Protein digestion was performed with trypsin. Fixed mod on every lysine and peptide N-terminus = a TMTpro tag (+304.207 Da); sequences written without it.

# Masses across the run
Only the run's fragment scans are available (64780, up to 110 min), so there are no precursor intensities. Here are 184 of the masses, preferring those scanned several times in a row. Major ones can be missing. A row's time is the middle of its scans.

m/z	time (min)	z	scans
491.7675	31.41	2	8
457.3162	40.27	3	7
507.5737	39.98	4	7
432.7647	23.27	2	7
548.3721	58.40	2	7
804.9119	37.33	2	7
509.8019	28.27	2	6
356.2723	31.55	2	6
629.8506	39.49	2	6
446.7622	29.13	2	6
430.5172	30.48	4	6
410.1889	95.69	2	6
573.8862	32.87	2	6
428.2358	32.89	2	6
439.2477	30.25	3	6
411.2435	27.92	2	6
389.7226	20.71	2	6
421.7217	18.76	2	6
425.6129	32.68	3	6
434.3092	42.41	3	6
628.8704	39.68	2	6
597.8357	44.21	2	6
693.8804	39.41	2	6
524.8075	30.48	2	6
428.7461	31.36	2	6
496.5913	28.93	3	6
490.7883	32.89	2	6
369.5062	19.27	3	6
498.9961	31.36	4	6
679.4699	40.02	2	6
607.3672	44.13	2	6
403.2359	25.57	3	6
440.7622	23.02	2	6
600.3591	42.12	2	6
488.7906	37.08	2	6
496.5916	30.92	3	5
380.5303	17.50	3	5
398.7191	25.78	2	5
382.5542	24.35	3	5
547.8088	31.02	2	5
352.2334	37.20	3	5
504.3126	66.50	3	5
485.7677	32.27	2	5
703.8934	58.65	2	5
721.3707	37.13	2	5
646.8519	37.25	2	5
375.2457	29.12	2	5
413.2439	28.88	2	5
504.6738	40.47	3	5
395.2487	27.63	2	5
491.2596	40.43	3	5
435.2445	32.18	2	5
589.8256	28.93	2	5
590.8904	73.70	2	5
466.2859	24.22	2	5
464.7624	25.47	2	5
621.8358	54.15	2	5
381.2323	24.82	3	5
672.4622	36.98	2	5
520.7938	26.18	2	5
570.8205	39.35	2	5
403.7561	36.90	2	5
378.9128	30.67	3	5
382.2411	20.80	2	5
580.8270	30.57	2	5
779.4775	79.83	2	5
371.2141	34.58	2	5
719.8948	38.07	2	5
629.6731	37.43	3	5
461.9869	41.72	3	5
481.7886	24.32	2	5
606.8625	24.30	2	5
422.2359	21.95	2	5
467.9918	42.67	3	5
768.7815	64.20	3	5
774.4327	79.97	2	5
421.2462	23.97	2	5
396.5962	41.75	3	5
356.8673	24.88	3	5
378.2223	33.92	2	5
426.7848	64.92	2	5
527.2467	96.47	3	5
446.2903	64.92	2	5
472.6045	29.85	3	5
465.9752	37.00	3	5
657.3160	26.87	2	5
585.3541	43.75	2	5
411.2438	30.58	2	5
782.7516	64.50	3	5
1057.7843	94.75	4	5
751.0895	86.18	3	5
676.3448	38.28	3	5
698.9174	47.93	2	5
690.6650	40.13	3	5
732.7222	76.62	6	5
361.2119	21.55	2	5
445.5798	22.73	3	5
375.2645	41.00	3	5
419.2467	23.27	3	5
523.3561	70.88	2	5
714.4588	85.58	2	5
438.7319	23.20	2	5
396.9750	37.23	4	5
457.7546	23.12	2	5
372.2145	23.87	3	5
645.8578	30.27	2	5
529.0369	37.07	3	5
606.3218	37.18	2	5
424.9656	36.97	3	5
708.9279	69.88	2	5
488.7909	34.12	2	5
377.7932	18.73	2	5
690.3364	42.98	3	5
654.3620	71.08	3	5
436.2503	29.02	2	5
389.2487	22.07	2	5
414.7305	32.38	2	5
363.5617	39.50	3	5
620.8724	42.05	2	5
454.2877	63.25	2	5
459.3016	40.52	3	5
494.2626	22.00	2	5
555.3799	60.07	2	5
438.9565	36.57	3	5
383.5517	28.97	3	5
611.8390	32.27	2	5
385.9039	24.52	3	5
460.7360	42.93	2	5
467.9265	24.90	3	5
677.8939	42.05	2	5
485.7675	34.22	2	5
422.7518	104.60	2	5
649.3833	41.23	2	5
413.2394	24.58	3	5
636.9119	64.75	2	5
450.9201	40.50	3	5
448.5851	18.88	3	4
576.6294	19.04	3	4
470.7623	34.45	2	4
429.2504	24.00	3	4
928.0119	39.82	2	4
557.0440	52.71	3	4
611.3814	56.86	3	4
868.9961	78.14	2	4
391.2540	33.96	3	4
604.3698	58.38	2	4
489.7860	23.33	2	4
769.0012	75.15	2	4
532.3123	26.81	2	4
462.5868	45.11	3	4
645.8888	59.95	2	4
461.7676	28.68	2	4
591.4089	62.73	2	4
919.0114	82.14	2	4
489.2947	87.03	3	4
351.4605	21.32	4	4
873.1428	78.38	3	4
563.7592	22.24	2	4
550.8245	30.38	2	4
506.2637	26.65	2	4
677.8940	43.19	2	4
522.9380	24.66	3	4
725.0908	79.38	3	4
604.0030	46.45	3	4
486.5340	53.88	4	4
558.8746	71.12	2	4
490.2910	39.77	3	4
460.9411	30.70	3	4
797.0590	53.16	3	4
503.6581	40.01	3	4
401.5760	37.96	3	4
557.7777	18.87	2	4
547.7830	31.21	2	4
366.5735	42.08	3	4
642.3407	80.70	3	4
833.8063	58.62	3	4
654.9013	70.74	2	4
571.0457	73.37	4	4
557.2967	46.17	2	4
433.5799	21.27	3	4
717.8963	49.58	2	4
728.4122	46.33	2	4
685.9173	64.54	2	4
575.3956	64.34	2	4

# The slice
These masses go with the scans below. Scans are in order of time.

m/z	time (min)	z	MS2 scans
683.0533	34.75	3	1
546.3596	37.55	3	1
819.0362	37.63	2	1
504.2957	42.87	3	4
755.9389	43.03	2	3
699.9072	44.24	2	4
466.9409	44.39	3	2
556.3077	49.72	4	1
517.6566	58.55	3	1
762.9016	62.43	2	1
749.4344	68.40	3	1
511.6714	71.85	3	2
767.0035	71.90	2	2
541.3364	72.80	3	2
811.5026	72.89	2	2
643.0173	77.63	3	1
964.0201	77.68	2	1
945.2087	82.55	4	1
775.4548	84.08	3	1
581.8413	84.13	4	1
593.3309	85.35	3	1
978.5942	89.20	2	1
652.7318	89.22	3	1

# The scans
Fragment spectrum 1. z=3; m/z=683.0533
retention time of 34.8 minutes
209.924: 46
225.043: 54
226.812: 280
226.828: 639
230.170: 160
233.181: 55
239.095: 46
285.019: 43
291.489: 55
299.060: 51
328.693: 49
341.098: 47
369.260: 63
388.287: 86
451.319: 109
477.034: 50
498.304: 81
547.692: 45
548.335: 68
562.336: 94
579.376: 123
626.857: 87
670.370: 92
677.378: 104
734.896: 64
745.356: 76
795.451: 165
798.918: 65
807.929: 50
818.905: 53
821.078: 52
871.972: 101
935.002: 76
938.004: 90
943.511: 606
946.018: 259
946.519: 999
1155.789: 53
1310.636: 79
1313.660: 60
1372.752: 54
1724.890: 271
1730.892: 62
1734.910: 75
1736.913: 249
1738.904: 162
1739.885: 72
Candidate: KEEQESEQK [confident, 99%]
Marked peaks: {"369.260": "b1++", "451.319": "y1+", "498.304": "b3++", "562.336": "b4++", "579.376": "y2+", "626.857": "b5++", "670.370": "b6++", "677.378": "parent-NH3+++", "734.896": "b7++", "795.451": "y4+", "798.918": "b8++", "1310.636": "y8+"}

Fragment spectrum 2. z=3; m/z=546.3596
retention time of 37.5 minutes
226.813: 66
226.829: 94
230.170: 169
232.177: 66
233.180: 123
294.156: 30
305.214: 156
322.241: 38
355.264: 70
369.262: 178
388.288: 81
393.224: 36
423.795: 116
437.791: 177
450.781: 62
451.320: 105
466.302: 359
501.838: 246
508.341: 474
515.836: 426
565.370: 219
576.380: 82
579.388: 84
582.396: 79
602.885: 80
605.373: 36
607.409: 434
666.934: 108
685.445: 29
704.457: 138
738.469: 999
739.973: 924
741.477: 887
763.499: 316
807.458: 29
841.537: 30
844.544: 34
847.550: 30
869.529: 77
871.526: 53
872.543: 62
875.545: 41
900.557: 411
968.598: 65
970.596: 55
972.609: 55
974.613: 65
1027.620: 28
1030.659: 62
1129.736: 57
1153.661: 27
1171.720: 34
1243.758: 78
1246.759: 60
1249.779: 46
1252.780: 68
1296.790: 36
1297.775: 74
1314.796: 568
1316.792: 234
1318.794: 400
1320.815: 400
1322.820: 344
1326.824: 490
Candidate: KHGVVGK [confident, 99%]
Marked peaks: {"294.156": "internal HGV", "305.214": "whole tag", "369.262": "b1++", "393.224": "internal HGVV", "437.791": "b2++", "450.781": "y6++", "451.320": "y1+", "466.302": "b3++", "508.341": "y2+", "515.836": "b4++", "565.370": "b5++", "607.409": "y3+", "763.499": "y5+", "900.557": "y6+", "1030.659": "b4+", "1129.736": "b5+"}

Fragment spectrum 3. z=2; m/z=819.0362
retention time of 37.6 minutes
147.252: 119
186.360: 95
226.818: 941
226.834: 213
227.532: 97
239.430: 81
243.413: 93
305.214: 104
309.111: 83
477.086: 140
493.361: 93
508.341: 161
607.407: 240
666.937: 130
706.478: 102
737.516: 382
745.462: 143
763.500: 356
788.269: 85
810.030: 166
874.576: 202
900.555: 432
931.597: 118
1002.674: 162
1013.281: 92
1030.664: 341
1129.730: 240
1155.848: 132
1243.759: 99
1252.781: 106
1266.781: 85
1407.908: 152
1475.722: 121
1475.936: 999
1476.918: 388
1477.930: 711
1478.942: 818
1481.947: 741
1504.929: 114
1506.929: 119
The same neutral mass as scan 2, at another charge and at about the same time. Shared peaks include that scan's b4+, b5+, y2+, y3+, y5+ and y6+.
Candidate: KHGVVGK [confident, 99%]
Marked peaks: {"305.214": "whole tag", "508.341": "y2+", "607.407": "y3+", "706.478": "y4+", "737.516": "b1+", "763.500": "y5+", "810.030": "parent-H2O++", "874.576": "b2+", "900.555": "y6+", "931.597": "b3+", "1002.674": "a4+", "1030.664": "b4+", "1129.730": "b5+"}

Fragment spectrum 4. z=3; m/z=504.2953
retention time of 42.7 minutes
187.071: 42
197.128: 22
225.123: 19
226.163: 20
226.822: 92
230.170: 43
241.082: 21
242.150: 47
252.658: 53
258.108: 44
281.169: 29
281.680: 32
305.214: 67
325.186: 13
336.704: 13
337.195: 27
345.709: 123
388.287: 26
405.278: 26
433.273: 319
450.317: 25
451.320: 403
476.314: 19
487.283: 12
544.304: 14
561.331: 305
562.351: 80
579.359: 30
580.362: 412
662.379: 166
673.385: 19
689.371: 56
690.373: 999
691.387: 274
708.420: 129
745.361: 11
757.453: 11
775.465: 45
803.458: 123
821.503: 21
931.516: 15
Candidate: QAGELQEK [confident, 99%]
Marked peaks: {"187.071": "internal GE", "226.163": "y1++", "242.150": "internal LQ", "258.108": "internal QE", "281.680": "y2-H2O++", "305.214": "whole tag", "345.709": "y3-H2O++", "405.278": "a1+", "433.273": "b1+", "451.320": "y1+", "476.314": "a2+", "487.283": "b2-NH3+", "544.304": "b3-NH3+", "561.331": "b3+", "562.351": "y2-H2O+", "580.362": "y2+", "662.379": "a4+", "690.373": "b4+", "691.387": "y3-NH3+", "708.420": "y3+", "775.465": "a5+", "803.458": "b5+", "821.503": "y4+", "931.516": "b6+"}

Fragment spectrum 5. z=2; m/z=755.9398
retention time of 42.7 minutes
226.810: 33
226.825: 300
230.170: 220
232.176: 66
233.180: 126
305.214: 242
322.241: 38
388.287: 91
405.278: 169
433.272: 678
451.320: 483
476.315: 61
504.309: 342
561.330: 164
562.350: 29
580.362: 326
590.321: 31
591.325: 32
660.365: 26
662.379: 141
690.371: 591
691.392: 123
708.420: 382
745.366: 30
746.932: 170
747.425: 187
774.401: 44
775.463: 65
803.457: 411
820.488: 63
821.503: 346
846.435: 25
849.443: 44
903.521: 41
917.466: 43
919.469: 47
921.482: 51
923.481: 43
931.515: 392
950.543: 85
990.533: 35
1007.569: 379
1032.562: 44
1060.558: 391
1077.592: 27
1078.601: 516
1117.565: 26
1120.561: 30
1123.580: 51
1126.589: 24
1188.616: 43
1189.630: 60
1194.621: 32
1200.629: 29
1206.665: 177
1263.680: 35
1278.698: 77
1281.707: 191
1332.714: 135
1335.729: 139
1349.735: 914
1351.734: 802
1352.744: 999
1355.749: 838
The same neutral mass as scan 4, in a different charge state and at about the same time. The peaks in common include scan 4's b3+, b4+, b5+, b6+, y1+, y2+, y3+ and y4+.
Candidate: QAGELQEK [confident, 99%]
Marked peaks: {"305.214": "whole tag", "405.278": "a1+", "433.272": "b1+", "451.320": "y1+", "476.315": "a2+", "504.309": "b2+", "561.330": "b3+", "562.350": "y2-H2O+", "580.362": "y2+", "662.379": "a4+", "690.371": "b4+", "691.392": "y3-NH3+", "708.420": "y3+", "746.932": "parent-H2O++", "747.425": "parent-NH3++", "775.463": "a5+", "803.457": "b5+", "821.503": "y4+", "903.521": "a6+", "931.515": "b6+", "950.543": "y5+", "990.533": "y6-NH3+", "1007.569": "y6+", "1032.562": "a7+", "1060.558": "b7+", "1078.601": "y7+"}

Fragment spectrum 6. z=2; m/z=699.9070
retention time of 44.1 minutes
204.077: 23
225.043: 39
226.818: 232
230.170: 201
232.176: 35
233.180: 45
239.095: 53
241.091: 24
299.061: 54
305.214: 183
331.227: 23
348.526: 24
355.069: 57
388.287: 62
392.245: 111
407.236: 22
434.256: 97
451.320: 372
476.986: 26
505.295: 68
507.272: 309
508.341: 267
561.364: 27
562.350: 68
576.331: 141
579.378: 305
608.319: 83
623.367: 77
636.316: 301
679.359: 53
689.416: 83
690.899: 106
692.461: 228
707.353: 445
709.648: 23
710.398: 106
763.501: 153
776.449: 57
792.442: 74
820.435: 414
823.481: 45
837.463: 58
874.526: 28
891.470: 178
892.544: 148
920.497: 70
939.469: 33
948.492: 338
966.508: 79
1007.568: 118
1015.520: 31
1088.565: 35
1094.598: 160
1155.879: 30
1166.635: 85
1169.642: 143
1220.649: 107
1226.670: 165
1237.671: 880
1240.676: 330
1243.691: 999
Candidate: SDEALQK [probable, 90%]
Marked peaks: {"305.214": "whole tag", "392.245": "b1+", "451.320": "y1+", "507.272": "b2+", "561.364": "y2-H2O+", "562.350": "y2-NH3+", "579.378": "y2+", "608.319": "a3+", "636.316": "b3+", "679.359": "a4+", "690.899": "parent-H2O++", "692.461": "y3+", "707.353": "b4+", "763.501": "y4+", "792.442": "a5+", "820.435": "b5+", "874.526": "y5-H2O+", "892.544": "y5+", "920.497": "a6+", "948.492": "b6+", "1007.568": "y6+"}

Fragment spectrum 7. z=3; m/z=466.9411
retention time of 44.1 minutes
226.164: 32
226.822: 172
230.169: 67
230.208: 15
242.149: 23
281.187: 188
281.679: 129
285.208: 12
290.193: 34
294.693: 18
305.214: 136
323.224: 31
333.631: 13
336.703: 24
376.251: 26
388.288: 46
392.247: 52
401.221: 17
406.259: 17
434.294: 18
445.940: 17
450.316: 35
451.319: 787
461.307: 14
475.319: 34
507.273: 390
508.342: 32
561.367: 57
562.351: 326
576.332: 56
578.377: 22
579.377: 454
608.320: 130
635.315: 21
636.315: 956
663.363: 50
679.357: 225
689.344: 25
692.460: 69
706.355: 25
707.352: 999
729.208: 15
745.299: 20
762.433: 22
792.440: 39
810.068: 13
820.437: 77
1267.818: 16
Same neutral mass as scan 6, at another charge and at about the same time. Recurring here: scan 6's b1+, b2+, b3+, b4+, b5+, y1+, y2+ and y3+.
Candidate: SDEALQK [probable, 90%]
Marked peaks: {"226.164": "y1++", "242.149": "internal LQ", "281.679": "y2-NH3++", "290.193": "y2++", "305.214": "whole tag", "392.247": "b1+", "434.294": "y1-NH3+", "451.319": "y1+", "507.273": "b2+", "561.367": "y2-H2O+", "562.351": "y2-NH3+", "579.377": "y2+", "608.320": "a3+", "636.315": "b3+", "679.357": "a4+", "689.344": "b4-H2O+", "692.460": "y3+", "707.352": "b4+", "792.440": "a5+", "820.437": "b5+"}

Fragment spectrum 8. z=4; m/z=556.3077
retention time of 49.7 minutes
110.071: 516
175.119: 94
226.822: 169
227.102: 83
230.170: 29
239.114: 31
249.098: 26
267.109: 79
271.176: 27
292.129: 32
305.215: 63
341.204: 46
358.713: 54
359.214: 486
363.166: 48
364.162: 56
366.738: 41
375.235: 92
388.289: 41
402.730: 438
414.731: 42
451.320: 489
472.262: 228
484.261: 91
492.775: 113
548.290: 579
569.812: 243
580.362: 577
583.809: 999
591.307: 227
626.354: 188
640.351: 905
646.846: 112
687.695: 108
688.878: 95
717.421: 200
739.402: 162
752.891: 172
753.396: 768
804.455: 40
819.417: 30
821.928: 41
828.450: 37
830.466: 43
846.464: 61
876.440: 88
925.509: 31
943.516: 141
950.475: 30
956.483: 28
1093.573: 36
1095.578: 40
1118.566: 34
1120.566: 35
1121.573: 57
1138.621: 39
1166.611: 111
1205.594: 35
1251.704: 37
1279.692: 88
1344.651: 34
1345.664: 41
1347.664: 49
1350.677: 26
Candidate: DRIDYQALPEHEK [confident, 99%]
Marked peaks: {"110.071": "H immonium", "227.102": "internal PE", "239.114": "internal EH-CO", "249.098": "internal EH-H2O", "267.109": "internal EH", "292.129": "internal YQ", "305.215": "whole tag", "359.214": "y3++", "363.166": "internal YQA", "364.162": "internal PEH", "402.730": "b4++", "414.731": "y4-H2O++", "451.320": "y1+", "472.262": "y5++", "484.261": "b5++", "548.290": "b6++", "580.362": "y2+", "583.809": "b7++", "591.307": "b12+++", "640.351": "b8++", "688.878": "b9++", "717.421": "y3+", "753.396": "b10++", "804.455": "b4+", "821.928": "b11++", "828.450": "y4-H2O+", "846.464": "y4+", "925.509": "y5-H2O+", "943.516": "y5+", "1095.578": "b6+", "1138.621": "a7+", "1166.611": "b7+", "1251.704": "a8+", "1279.692": "b8+"}

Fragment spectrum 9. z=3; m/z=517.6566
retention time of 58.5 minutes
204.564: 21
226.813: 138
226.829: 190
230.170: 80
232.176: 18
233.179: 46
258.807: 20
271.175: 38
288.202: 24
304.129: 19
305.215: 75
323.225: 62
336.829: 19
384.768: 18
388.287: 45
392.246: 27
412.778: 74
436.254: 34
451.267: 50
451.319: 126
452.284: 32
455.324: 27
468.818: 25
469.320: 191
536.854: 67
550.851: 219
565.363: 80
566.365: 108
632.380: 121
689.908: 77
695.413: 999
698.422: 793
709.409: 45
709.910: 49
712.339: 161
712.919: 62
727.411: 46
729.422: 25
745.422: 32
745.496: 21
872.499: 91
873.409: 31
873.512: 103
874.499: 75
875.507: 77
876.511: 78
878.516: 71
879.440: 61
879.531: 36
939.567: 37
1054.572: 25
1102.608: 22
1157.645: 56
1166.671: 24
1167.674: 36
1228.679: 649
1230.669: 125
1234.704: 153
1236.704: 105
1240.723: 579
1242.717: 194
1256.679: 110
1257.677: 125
Candidate: SKLYYLR [probable, 90%]
Marked peaks: {"271.175": "y2-NH3+", "288.202": "y2+", "305.215": "whole tag", "392.246": "b1+", "412.778": "b2++", "451.267": "y3+", "469.320": "b3++", "550.851": "b4++", "632.380": "b5++", "727.411": "y5+"}

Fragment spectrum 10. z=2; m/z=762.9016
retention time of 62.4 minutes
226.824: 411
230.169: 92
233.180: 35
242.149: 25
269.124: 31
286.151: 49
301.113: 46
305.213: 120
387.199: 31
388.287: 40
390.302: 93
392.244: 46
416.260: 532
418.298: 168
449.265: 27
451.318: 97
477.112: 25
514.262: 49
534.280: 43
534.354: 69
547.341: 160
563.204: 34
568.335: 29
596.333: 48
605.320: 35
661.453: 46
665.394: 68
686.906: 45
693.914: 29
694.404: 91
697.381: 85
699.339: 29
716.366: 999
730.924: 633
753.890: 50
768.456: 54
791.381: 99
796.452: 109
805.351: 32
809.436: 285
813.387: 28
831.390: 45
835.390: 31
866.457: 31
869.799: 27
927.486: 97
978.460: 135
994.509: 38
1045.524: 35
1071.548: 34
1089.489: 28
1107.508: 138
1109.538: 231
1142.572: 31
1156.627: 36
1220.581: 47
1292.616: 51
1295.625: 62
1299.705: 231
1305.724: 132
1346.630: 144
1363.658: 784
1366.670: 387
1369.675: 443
Candidate: LEFN[+0.9840]GQDLQR [confident, 99%]
Marked peaks: {"286.151": "y2-NH3+", "301.113": "internal N[+0.9840]GQ", "305.213": "whole tag", "390.302": "a1+", "416.260": "y3+", "418.298": "b1+", "514.262": "y4-NH3+", "547.341": "b2+", "694.404": "b3+", "699.339": "y6-NH3+", "716.366": "y6+", "753.890": "parent-H2O++", "809.436": "b4+", "813.387": "y7-H2O+", "831.390": "y7+", "866.457": "b5+", "978.460": "y8+", "994.509": "b6+", "1089.489": "y9-H2O+", "1107.508": "y9+", "1109.538": "b7+"}

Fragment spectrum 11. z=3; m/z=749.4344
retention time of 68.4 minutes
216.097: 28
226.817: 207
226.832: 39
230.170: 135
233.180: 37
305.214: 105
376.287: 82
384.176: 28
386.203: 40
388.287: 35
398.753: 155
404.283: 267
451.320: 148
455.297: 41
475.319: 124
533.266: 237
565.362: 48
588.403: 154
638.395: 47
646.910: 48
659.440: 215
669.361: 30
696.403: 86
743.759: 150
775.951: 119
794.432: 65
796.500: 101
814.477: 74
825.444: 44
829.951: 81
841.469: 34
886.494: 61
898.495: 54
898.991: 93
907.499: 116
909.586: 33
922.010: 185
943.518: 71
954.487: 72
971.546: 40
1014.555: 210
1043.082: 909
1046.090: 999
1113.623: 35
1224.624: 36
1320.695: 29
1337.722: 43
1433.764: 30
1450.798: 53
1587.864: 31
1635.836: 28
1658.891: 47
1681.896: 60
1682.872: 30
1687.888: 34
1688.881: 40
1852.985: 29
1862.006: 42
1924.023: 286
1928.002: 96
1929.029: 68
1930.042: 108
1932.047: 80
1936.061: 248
Candidate: VALAHLLNREEMNK [confident, 99%]
Marked peaks: {"305.214": "whole tag", "376.287": "a1+", "398.753": "b5++", "404.283": "b1+", "451.320": "y1+", "455.297": "b6++", "475.319": "b2+", "565.362": "y2+", "588.403": "b3+", "638.395": "b9-NH3++", "646.910": "b9++", "659.440": "b4+", "669.361": "y8++", "696.403": "y3+", "743.759": "parent-NH3+++", "775.951": "b11++", "794.432": "y10++", "796.500": "b5+", "825.444": "y4+", "829.951": "y11++", "841.469": "b12++", "886.494": "y12++", "898.495": "b13++", "898.991": "b13++ isotope", "909.586": "b6+", "922.010": "y13++", "954.487": "y5+", "1224.624": "y7+", "1320.695": "y8-NH3+", "1337.722": "y8+", "1433.764": "y9-NH3+", "1450.798": "y9+", "1587.864": "y10+", "1658.891": "y11+"}

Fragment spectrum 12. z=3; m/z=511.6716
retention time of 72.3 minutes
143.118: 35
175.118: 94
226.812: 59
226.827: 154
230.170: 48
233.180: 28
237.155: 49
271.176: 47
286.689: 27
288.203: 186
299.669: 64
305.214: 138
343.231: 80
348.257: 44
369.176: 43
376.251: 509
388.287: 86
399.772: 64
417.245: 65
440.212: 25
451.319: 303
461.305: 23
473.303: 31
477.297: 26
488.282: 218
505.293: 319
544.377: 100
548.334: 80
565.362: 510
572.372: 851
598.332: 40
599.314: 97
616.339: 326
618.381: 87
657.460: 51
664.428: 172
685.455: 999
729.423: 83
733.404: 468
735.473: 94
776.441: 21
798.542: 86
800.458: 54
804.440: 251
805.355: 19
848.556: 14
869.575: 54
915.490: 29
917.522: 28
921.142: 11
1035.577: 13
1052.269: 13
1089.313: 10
Candidate: APVILAVNK [confident, 99%]
Marked peaks: {"305.214": "whole tag", "348.257": "a1+", "376.251": "b1+", "451.319": "y1+", "473.303": "b2+", "544.377": "a3+", "548.334": "y2-NH3+", "565.362": "y2+", "572.372": "b3+", "657.460": "a4+", "664.428": "y3+", "685.455": "b4+", "735.473": "y4+", "798.542": "b5+", "848.556": "y5+", "869.575": "b6+"}
Probable second peptide in the scan: AELDALQAEIR (3+), giving y1+ 175.118, y2+ 288.203, y3+ 417.245, y4+ 488.282, b2+ 505.293, y5+ 616.339, b3+ 618.381, y6+ 729.423, b4+ 733.404, y7+ 800.458, b5+ 804.440, y8+ 915.490, b6+ 917.522

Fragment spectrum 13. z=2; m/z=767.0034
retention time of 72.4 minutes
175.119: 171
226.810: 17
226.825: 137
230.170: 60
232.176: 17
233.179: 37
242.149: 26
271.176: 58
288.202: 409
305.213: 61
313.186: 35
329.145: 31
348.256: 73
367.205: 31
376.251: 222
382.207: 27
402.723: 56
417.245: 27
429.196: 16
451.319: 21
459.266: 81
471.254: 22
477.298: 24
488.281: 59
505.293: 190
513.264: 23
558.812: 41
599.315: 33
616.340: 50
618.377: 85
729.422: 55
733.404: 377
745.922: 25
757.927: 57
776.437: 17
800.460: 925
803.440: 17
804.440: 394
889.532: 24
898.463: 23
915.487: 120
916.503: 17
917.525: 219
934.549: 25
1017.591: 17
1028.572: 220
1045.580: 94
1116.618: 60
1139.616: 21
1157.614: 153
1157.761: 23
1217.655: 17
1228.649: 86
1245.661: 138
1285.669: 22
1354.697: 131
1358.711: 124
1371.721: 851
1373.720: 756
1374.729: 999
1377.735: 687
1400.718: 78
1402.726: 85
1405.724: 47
Candidate: APVILAVNK [possible, 40%]
Marked peaks: {"305.213": "whole tag", "348.256": "a1+", "376.251": "b1+", "451.319": "y1+", "1157.761": "y8+"}
Probable second peptide in the scan: AELDALQAEIR (2+), giving y1+ 175.119, y2+ 288.202, y3+ 417.245, y4+ 488.281, b2+ 505.293, y5+ 616.340, b3+ 618.377, y6+ 729.422, b4+ 733.404, y7+ 800.460, b5+ 804.440, y8+ 915.487, b6+ 917.525, y9+ 1028.572, b7+ 1045.580, b8+ 1116.618, y10+ 1157.614, b9+ 1245.661

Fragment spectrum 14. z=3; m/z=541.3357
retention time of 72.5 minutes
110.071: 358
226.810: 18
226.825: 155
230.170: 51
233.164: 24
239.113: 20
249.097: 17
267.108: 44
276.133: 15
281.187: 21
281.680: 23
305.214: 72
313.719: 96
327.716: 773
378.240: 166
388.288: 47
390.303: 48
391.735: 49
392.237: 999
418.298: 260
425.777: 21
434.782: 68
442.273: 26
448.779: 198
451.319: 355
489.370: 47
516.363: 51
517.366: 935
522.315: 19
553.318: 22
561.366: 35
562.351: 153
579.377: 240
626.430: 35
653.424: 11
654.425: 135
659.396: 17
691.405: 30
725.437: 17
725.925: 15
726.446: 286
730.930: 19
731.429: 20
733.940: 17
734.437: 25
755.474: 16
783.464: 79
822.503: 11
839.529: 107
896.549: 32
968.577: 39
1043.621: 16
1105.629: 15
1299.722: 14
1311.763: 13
Candidate: LVHELFQK [confident, 99%]
Marked peaks: {"110.071": "H immonium", "239.113": "internal HE-CO", "249.097": "internal HE-H2O", "267.108": "internal HE", "276.133": "internal FQ", "281.680": "y2-NH3++", "305.214": "whole tag", "327.716": "b3++", "390.303": "a1+", "392.237": "b4++", "418.298": "b1+", "448.779": "b5++", "451.319": "y1+", "489.370": "a2+", "517.366": "b2+", "522.315": "b6++", "553.318": "y6++", "561.366": "y2-H2O+", "562.351": "y2-NH3+", "579.377": "y2+", "626.430": "a3+", "654.425": "b3+", "726.446": "y3+", "755.474": "a4+", "783.464": "b4+", "822.503": "y4-NH3+", "839.529": "y4+", "896.549": "b5+", "968.577": "y5+", "1043.621": "b6+", "1105.629": "y6+"}

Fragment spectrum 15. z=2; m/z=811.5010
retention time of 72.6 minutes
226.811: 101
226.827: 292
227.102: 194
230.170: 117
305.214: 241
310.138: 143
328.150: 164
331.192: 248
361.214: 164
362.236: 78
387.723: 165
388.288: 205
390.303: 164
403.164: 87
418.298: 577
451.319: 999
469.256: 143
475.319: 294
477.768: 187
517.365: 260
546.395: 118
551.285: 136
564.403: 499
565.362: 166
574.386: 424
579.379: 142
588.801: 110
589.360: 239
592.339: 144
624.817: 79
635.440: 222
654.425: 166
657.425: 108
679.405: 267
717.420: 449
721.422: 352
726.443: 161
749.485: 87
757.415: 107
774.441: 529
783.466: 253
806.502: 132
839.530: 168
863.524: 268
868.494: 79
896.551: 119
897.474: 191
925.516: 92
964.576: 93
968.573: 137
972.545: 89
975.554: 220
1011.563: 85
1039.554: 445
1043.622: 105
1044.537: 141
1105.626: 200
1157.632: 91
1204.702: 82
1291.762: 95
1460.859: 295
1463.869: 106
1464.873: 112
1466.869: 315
Same neutral mass as scan 14, at another charge and at about the same time. The peaks in common include that scan's b5+, b6+, y1+, y2+, y3+, y4+, y5+ and y6+.
Candidate: LVHELFQK [confident, 99%]
Marked peaks: {"305.214": "whole tag", "390.303": "a1+", "418.298": "b1+", "451.319": "y1+", "517.365": "b2+", "579.379": "y2+", "654.425": "b3+", "726.443": "y3+", "783.466": "b4+", "839.530": "y4+", "896.551": "b5+", "968.573": "y5+", "1043.622": "b6+", "1105.626": "y6+", "1204.702": "y7+"}
Probable second peptide in the scan: IGVM[+15.9949]FGNPETTTGGNALK (3+), giving b2+ 475.319, y2+ 564.403, b3+ 574.386, y3+ 635.440, b4+ 721.422, y4+ 749.485, y5+ 806.502, y6+ 863.524, b5+ 868.494, b6+ 925.516, y7+ 964.576, b7+ 1039.554

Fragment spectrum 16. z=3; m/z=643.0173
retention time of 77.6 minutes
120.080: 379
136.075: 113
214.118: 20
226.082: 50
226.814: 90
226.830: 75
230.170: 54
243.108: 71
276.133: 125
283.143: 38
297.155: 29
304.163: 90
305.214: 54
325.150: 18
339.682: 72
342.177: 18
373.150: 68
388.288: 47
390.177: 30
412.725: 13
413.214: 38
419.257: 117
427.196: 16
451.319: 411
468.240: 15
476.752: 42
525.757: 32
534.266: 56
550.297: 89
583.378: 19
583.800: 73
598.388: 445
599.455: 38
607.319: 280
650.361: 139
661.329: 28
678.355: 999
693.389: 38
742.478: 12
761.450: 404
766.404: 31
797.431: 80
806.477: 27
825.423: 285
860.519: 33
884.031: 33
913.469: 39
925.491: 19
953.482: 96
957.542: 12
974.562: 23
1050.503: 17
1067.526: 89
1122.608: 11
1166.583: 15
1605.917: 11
Candidate: NMGAFQNVYFK [confident, 99%]
Marked peaks: {"120.080": "F immonium", "136.075": "Y immonium", "214.118": "internal NV", "243.108": "internal QN", "276.133": "internal FQ", "305.214": "whole tag", "342.177": "internal QNV", "390.177": "internal FQN", "419.257": "b1+", "451.319": "y1+", "550.297": "b2+", "598.388": "y2+", "607.319": "b3+", "650.361": "a4+", "661.329": "b4-NH3+", "678.355": "b4+", "761.450": "y3+", "797.431": "a5+", "825.423": "b5+", "860.519": "y4+", "925.491": "a6+", "953.482": "b6+", "957.542": "y5-NH3+", "974.562": "y5+", "1050.503": "b7-NH3+", "1067.526": "b7+", "1166.583": "b8+"}

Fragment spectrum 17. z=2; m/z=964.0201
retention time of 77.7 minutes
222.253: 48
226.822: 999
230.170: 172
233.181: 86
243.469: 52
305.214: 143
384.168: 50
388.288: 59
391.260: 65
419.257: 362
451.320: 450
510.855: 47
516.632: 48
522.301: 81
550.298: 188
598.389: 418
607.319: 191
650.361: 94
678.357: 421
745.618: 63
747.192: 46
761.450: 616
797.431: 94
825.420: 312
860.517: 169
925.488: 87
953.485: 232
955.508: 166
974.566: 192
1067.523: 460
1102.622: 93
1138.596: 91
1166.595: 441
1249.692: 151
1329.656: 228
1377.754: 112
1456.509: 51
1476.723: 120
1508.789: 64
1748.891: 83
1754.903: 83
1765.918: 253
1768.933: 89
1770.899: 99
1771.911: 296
The same neutral mass as scan 16, in a different charge state and at about the same time. Recurring here: scan 16's b6+, b7+, b8+, y1+, y2+, y3+, y4+ and y5+.
Candidate: NMGAFQNVYFK [confident, 99%]
Marked peaks: {"305.214": "whole tag", "391.260": "a1+", "419.257": "b1+", "451.320": "y1+", "522.301": "a2+", "550.298": "b2+", "598.389": "y2+", "607.319": "b3+", "650.361": "a4+", "678.357": "b4+", "761.450": "y3+", "797.431": "a5+", "825.420": "b5+", "860.517": "y4+", "925.488": "a6+", "953.485": "b6+", "955.508": "parent-NH3++", "974.566": "y5+", "1067.523": "b7+", "1102.622": "y6+", "1138.596": "a8+", "1166.595": "b8+", "1249.692": "y7+", "1329.656": "b9+", "1377.754": "y9+", "1476.723": "b10+", "1508.789": "y10+"}

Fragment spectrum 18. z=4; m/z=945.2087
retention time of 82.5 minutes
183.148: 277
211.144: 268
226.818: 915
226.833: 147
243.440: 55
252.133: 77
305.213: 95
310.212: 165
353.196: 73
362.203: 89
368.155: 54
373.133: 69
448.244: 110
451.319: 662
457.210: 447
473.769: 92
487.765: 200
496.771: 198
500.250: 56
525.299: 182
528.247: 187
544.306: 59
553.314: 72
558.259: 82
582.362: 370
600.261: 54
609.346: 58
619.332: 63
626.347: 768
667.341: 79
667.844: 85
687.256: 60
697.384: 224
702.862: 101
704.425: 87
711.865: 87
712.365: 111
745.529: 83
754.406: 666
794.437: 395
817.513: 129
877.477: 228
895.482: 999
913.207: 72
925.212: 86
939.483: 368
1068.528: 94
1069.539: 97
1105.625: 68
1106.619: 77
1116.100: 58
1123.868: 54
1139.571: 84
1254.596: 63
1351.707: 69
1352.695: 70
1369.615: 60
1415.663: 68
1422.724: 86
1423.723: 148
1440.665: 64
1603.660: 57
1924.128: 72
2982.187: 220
Candidate: GYTPATPIMDAPIVYEEGGAADDAEGQGDMK [confident, 99%]
Marked peaks: {"183.148": "internal PI-CO", "211.144": "internal PI", "305.213": "whole tag", "310.212": "internal PIV", "373.133": "internal EEGG", "451.319": "y1+", "457.210": "internal PIMD", "525.299": "b2+", "528.247": "internal PIMDA", "582.362": "y2+", "626.347": "b3+", "697.384": "y3+", "754.406": "y4+", "794.437": "b5+", "877.477": "b6-H2O+", "895.482": "b6+", "939.483": "y6+", "1068.528": "y7+", "1069.539": "y7+ isotope", "1105.625": "b8+", "1106.619": "b8+ isotope", "1139.571": "y8+", "1254.596": "y9+", "1351.707": "b10+", "1369.615": "y10+", "1422.724": "b11+", "1423.723": "b11+ isotope", "1440.665": "y11+"}

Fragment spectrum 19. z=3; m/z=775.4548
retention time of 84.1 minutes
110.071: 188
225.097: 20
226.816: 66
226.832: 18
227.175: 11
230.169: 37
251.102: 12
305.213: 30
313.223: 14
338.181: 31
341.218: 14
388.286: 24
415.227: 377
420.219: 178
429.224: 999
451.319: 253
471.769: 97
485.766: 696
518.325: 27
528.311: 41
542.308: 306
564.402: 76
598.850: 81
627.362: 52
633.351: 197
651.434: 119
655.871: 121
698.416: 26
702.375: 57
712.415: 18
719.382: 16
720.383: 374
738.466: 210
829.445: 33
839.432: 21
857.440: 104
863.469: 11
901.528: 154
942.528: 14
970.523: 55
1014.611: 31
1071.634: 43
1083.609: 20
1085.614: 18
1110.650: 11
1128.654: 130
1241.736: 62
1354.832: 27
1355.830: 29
Candidate: NVDSHLLLGGLYSSLK [confident, 99%]
Marked peaks: {"110.071": "H immonium", "225.097": "internal SH", "227.175": "internal LL", "251.102": "internal YS", "305.213": "whole tag", "338.181": "internal SHL", "341.218": "internal LLGG", "420.219": "b5-H2O++", "429.224": "b5++", "451.319": "y1+", "485.766": "b6++", "518.325": "b2+", "542.308": "b7++", "564.402": "y2+", "598.850": "b8++", "627.362": "b9++", "633.351": "b3+", "651.434": "y3+", "655.871": "b10++", "702.375": "b4-H2O+", "712.415": "b11++", "720.383": "b4+", "738.466": "y4+", "829.445": "a5+", "839.432": "b5-H2O+", "857.440": "b5+", "901.528": "y5+", "942.528": "a6+", "970.523": "b6+", "1014.611": "y6+", "1071.634": "y7+", "1083.609": "b7+", "1110.650": "y8-H2O+", "1128.654": "y8+", "1241.736": "y9+", "1354.832": "y10+", "1355.830": "y10+ isotope"}

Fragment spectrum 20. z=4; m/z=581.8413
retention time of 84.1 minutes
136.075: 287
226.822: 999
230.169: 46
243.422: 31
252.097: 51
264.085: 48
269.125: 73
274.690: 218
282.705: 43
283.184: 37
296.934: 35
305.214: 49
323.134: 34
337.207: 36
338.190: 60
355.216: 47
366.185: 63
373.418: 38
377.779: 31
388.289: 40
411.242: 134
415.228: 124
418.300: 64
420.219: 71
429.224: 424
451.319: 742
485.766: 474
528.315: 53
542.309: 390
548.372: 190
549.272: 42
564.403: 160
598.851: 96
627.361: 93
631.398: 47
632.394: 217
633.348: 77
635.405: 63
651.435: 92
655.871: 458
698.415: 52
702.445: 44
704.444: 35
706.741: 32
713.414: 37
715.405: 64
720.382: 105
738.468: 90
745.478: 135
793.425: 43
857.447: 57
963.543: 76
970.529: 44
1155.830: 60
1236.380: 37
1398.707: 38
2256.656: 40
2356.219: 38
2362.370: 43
The same neutral mass as scan 19, in a different charge state and at about the same time. Recurring here: scan 19's b7++, b8++, b9++, b10++, y1+, y2+, y3+ and y4+.
Candidate: NVDSHLLLGGLYSSLK [confident, 99%]
Marked peaks: {"136.075": "Y immonium", "282.705": "y2++", "305.214": "whole tag", "420.219": "b5-H2O++", "429.224": "b5++", "451.319": "y1+", "485.766": "b6++", "542.309": "b7++", "564.403": "y2+", "598.851": "b8++", "627.361": "b9++", "633.348": "b3+", "651.435": "y3+", "655.871": "b10++", "720.382": "b4+", "738.468": "y4+", "857.447": "b5+", "970.529": "b6+"}

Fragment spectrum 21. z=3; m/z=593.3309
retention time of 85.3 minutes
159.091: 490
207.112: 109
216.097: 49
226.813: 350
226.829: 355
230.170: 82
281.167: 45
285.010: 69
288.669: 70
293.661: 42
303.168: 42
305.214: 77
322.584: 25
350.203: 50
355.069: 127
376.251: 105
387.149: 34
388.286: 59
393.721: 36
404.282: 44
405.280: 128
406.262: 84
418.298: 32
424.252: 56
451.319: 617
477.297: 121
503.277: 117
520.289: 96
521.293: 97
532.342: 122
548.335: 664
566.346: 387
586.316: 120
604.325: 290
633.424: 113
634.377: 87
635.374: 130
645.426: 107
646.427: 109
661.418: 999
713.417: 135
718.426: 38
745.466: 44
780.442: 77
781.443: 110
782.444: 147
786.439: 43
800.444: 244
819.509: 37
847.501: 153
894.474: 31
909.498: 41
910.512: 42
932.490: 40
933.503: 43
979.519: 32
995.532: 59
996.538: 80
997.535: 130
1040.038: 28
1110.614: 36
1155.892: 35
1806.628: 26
Candidate: ATAIWMSFDK [confident, 99%]
Marked peaks: {"159.091": "W immonium", "305.214": "whole tag", "376.251": "b1+", "451.319": "y1+", "477.297": "b2+", "548.335": "b3+", "566.346": "y2+", "633.424": "a4+", "661.418": "b4+", "713.417": "y3+", "800.444": "y4+", "847.501": "b5+"}

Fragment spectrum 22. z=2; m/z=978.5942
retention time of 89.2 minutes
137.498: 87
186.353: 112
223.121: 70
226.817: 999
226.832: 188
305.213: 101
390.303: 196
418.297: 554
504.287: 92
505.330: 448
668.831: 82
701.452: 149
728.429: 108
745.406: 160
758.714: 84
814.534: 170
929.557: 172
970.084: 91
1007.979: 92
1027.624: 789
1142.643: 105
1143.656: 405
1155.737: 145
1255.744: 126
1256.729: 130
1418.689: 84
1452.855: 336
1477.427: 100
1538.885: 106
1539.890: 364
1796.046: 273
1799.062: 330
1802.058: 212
Candidate: LSPVLN[+0.9840]GLQNLTLLR [probable, 85%]
Marked peaks: {"305.213": "whole tag", "390.303": "a1+", "418.297": "b1+", "505.330": "b2+", "701.452": "b4+", "814.534": "b5+", "929.557": "b6+", "970.084": "parent-NH3++", "1027.624": "y9+", "1142.643": "y10+", "1255.744": "y11+", "1538.885": "y14+"}

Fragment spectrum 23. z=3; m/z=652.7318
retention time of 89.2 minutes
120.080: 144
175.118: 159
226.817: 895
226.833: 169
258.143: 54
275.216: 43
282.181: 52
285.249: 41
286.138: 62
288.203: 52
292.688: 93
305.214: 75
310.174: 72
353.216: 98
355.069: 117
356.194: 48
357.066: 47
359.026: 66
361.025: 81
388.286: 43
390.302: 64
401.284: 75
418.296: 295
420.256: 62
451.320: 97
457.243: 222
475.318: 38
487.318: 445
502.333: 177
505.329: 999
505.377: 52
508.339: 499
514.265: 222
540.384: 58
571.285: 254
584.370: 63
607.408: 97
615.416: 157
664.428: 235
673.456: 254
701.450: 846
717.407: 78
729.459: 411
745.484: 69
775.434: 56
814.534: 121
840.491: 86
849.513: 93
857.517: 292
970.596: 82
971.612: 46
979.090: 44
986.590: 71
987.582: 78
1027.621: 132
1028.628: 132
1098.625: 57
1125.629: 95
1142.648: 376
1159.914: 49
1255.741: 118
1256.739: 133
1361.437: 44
The same neutral mass as scan 22, at another charge and at about the same time. Shared peaks include that scan's b1+, b2+, b4+, b5+, y9+, y10+ and y11+.
Candidate: LSPVLN[+0.9840]GLQNLTLLR [confident, 99%]
Marked peaks: {"175.118": "y1+", "286.138": "internal LN[+0.9840]G", "288.203": "y2+", "305.214": "whole tag", "356.194": "internal LQN", "390.302": "a1+", "401.284": "y3+", "418.296": "b1+", "420.256": "y7-H2O++", "487.318": "b2-H2O+", "502.333": "y4+", "505.329": "b2+", "584.370": "b3-H2O+", "615.416": "y5+", "673.456": "a4+", "701.450": "b4+", "729.459": "y6+", "814.534": "b5+", "840.491": "y7-NH3+", "857.517": "y7+", "970.596": "y8+", "986.590": "b7+", "1027.621": "y9+", "1028.628": "y9+ isotope", "1125.629": "y10-NH3+", "1142.648": "y10+", "1255.741": "y11+", "1256.739": "y11+ isotope"}

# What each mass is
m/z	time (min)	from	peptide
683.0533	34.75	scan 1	KEEQESEQK
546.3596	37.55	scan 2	KHGVVGK
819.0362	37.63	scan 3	KHGVVGK
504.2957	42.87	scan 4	QAGELQEK
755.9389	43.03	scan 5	QAGELQEK
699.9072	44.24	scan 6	SDEALQK
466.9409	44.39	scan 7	SDEALQK
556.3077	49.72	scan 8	DRIDYQALPEHEK
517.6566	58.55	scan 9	SKLYYLR
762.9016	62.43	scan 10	LEFN[+0.9840]GQDLQR
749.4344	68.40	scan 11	VALAHLLNREEMNK
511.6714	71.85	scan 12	APVILAVNK
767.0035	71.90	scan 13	APVILAVNK (only a guess)
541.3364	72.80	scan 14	LVHELFQK
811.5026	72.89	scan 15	LVHELFQK
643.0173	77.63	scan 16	NMGAFQNVYFK
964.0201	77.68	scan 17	NMGAFQNVYFK
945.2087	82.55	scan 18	GYTPATPIMDAPIVYEEGGAADDAEGQGDMK
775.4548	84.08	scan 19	NVDSHLLLGGLYSSLK
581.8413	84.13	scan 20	NVDSHLLLGGLYSSLK
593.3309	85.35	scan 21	ATAIWMSFDK
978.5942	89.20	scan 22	LSPVLN[+0.9840]GLQNLTLLR
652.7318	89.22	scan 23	LSPVLN[+0.9840]GLQNLTLLR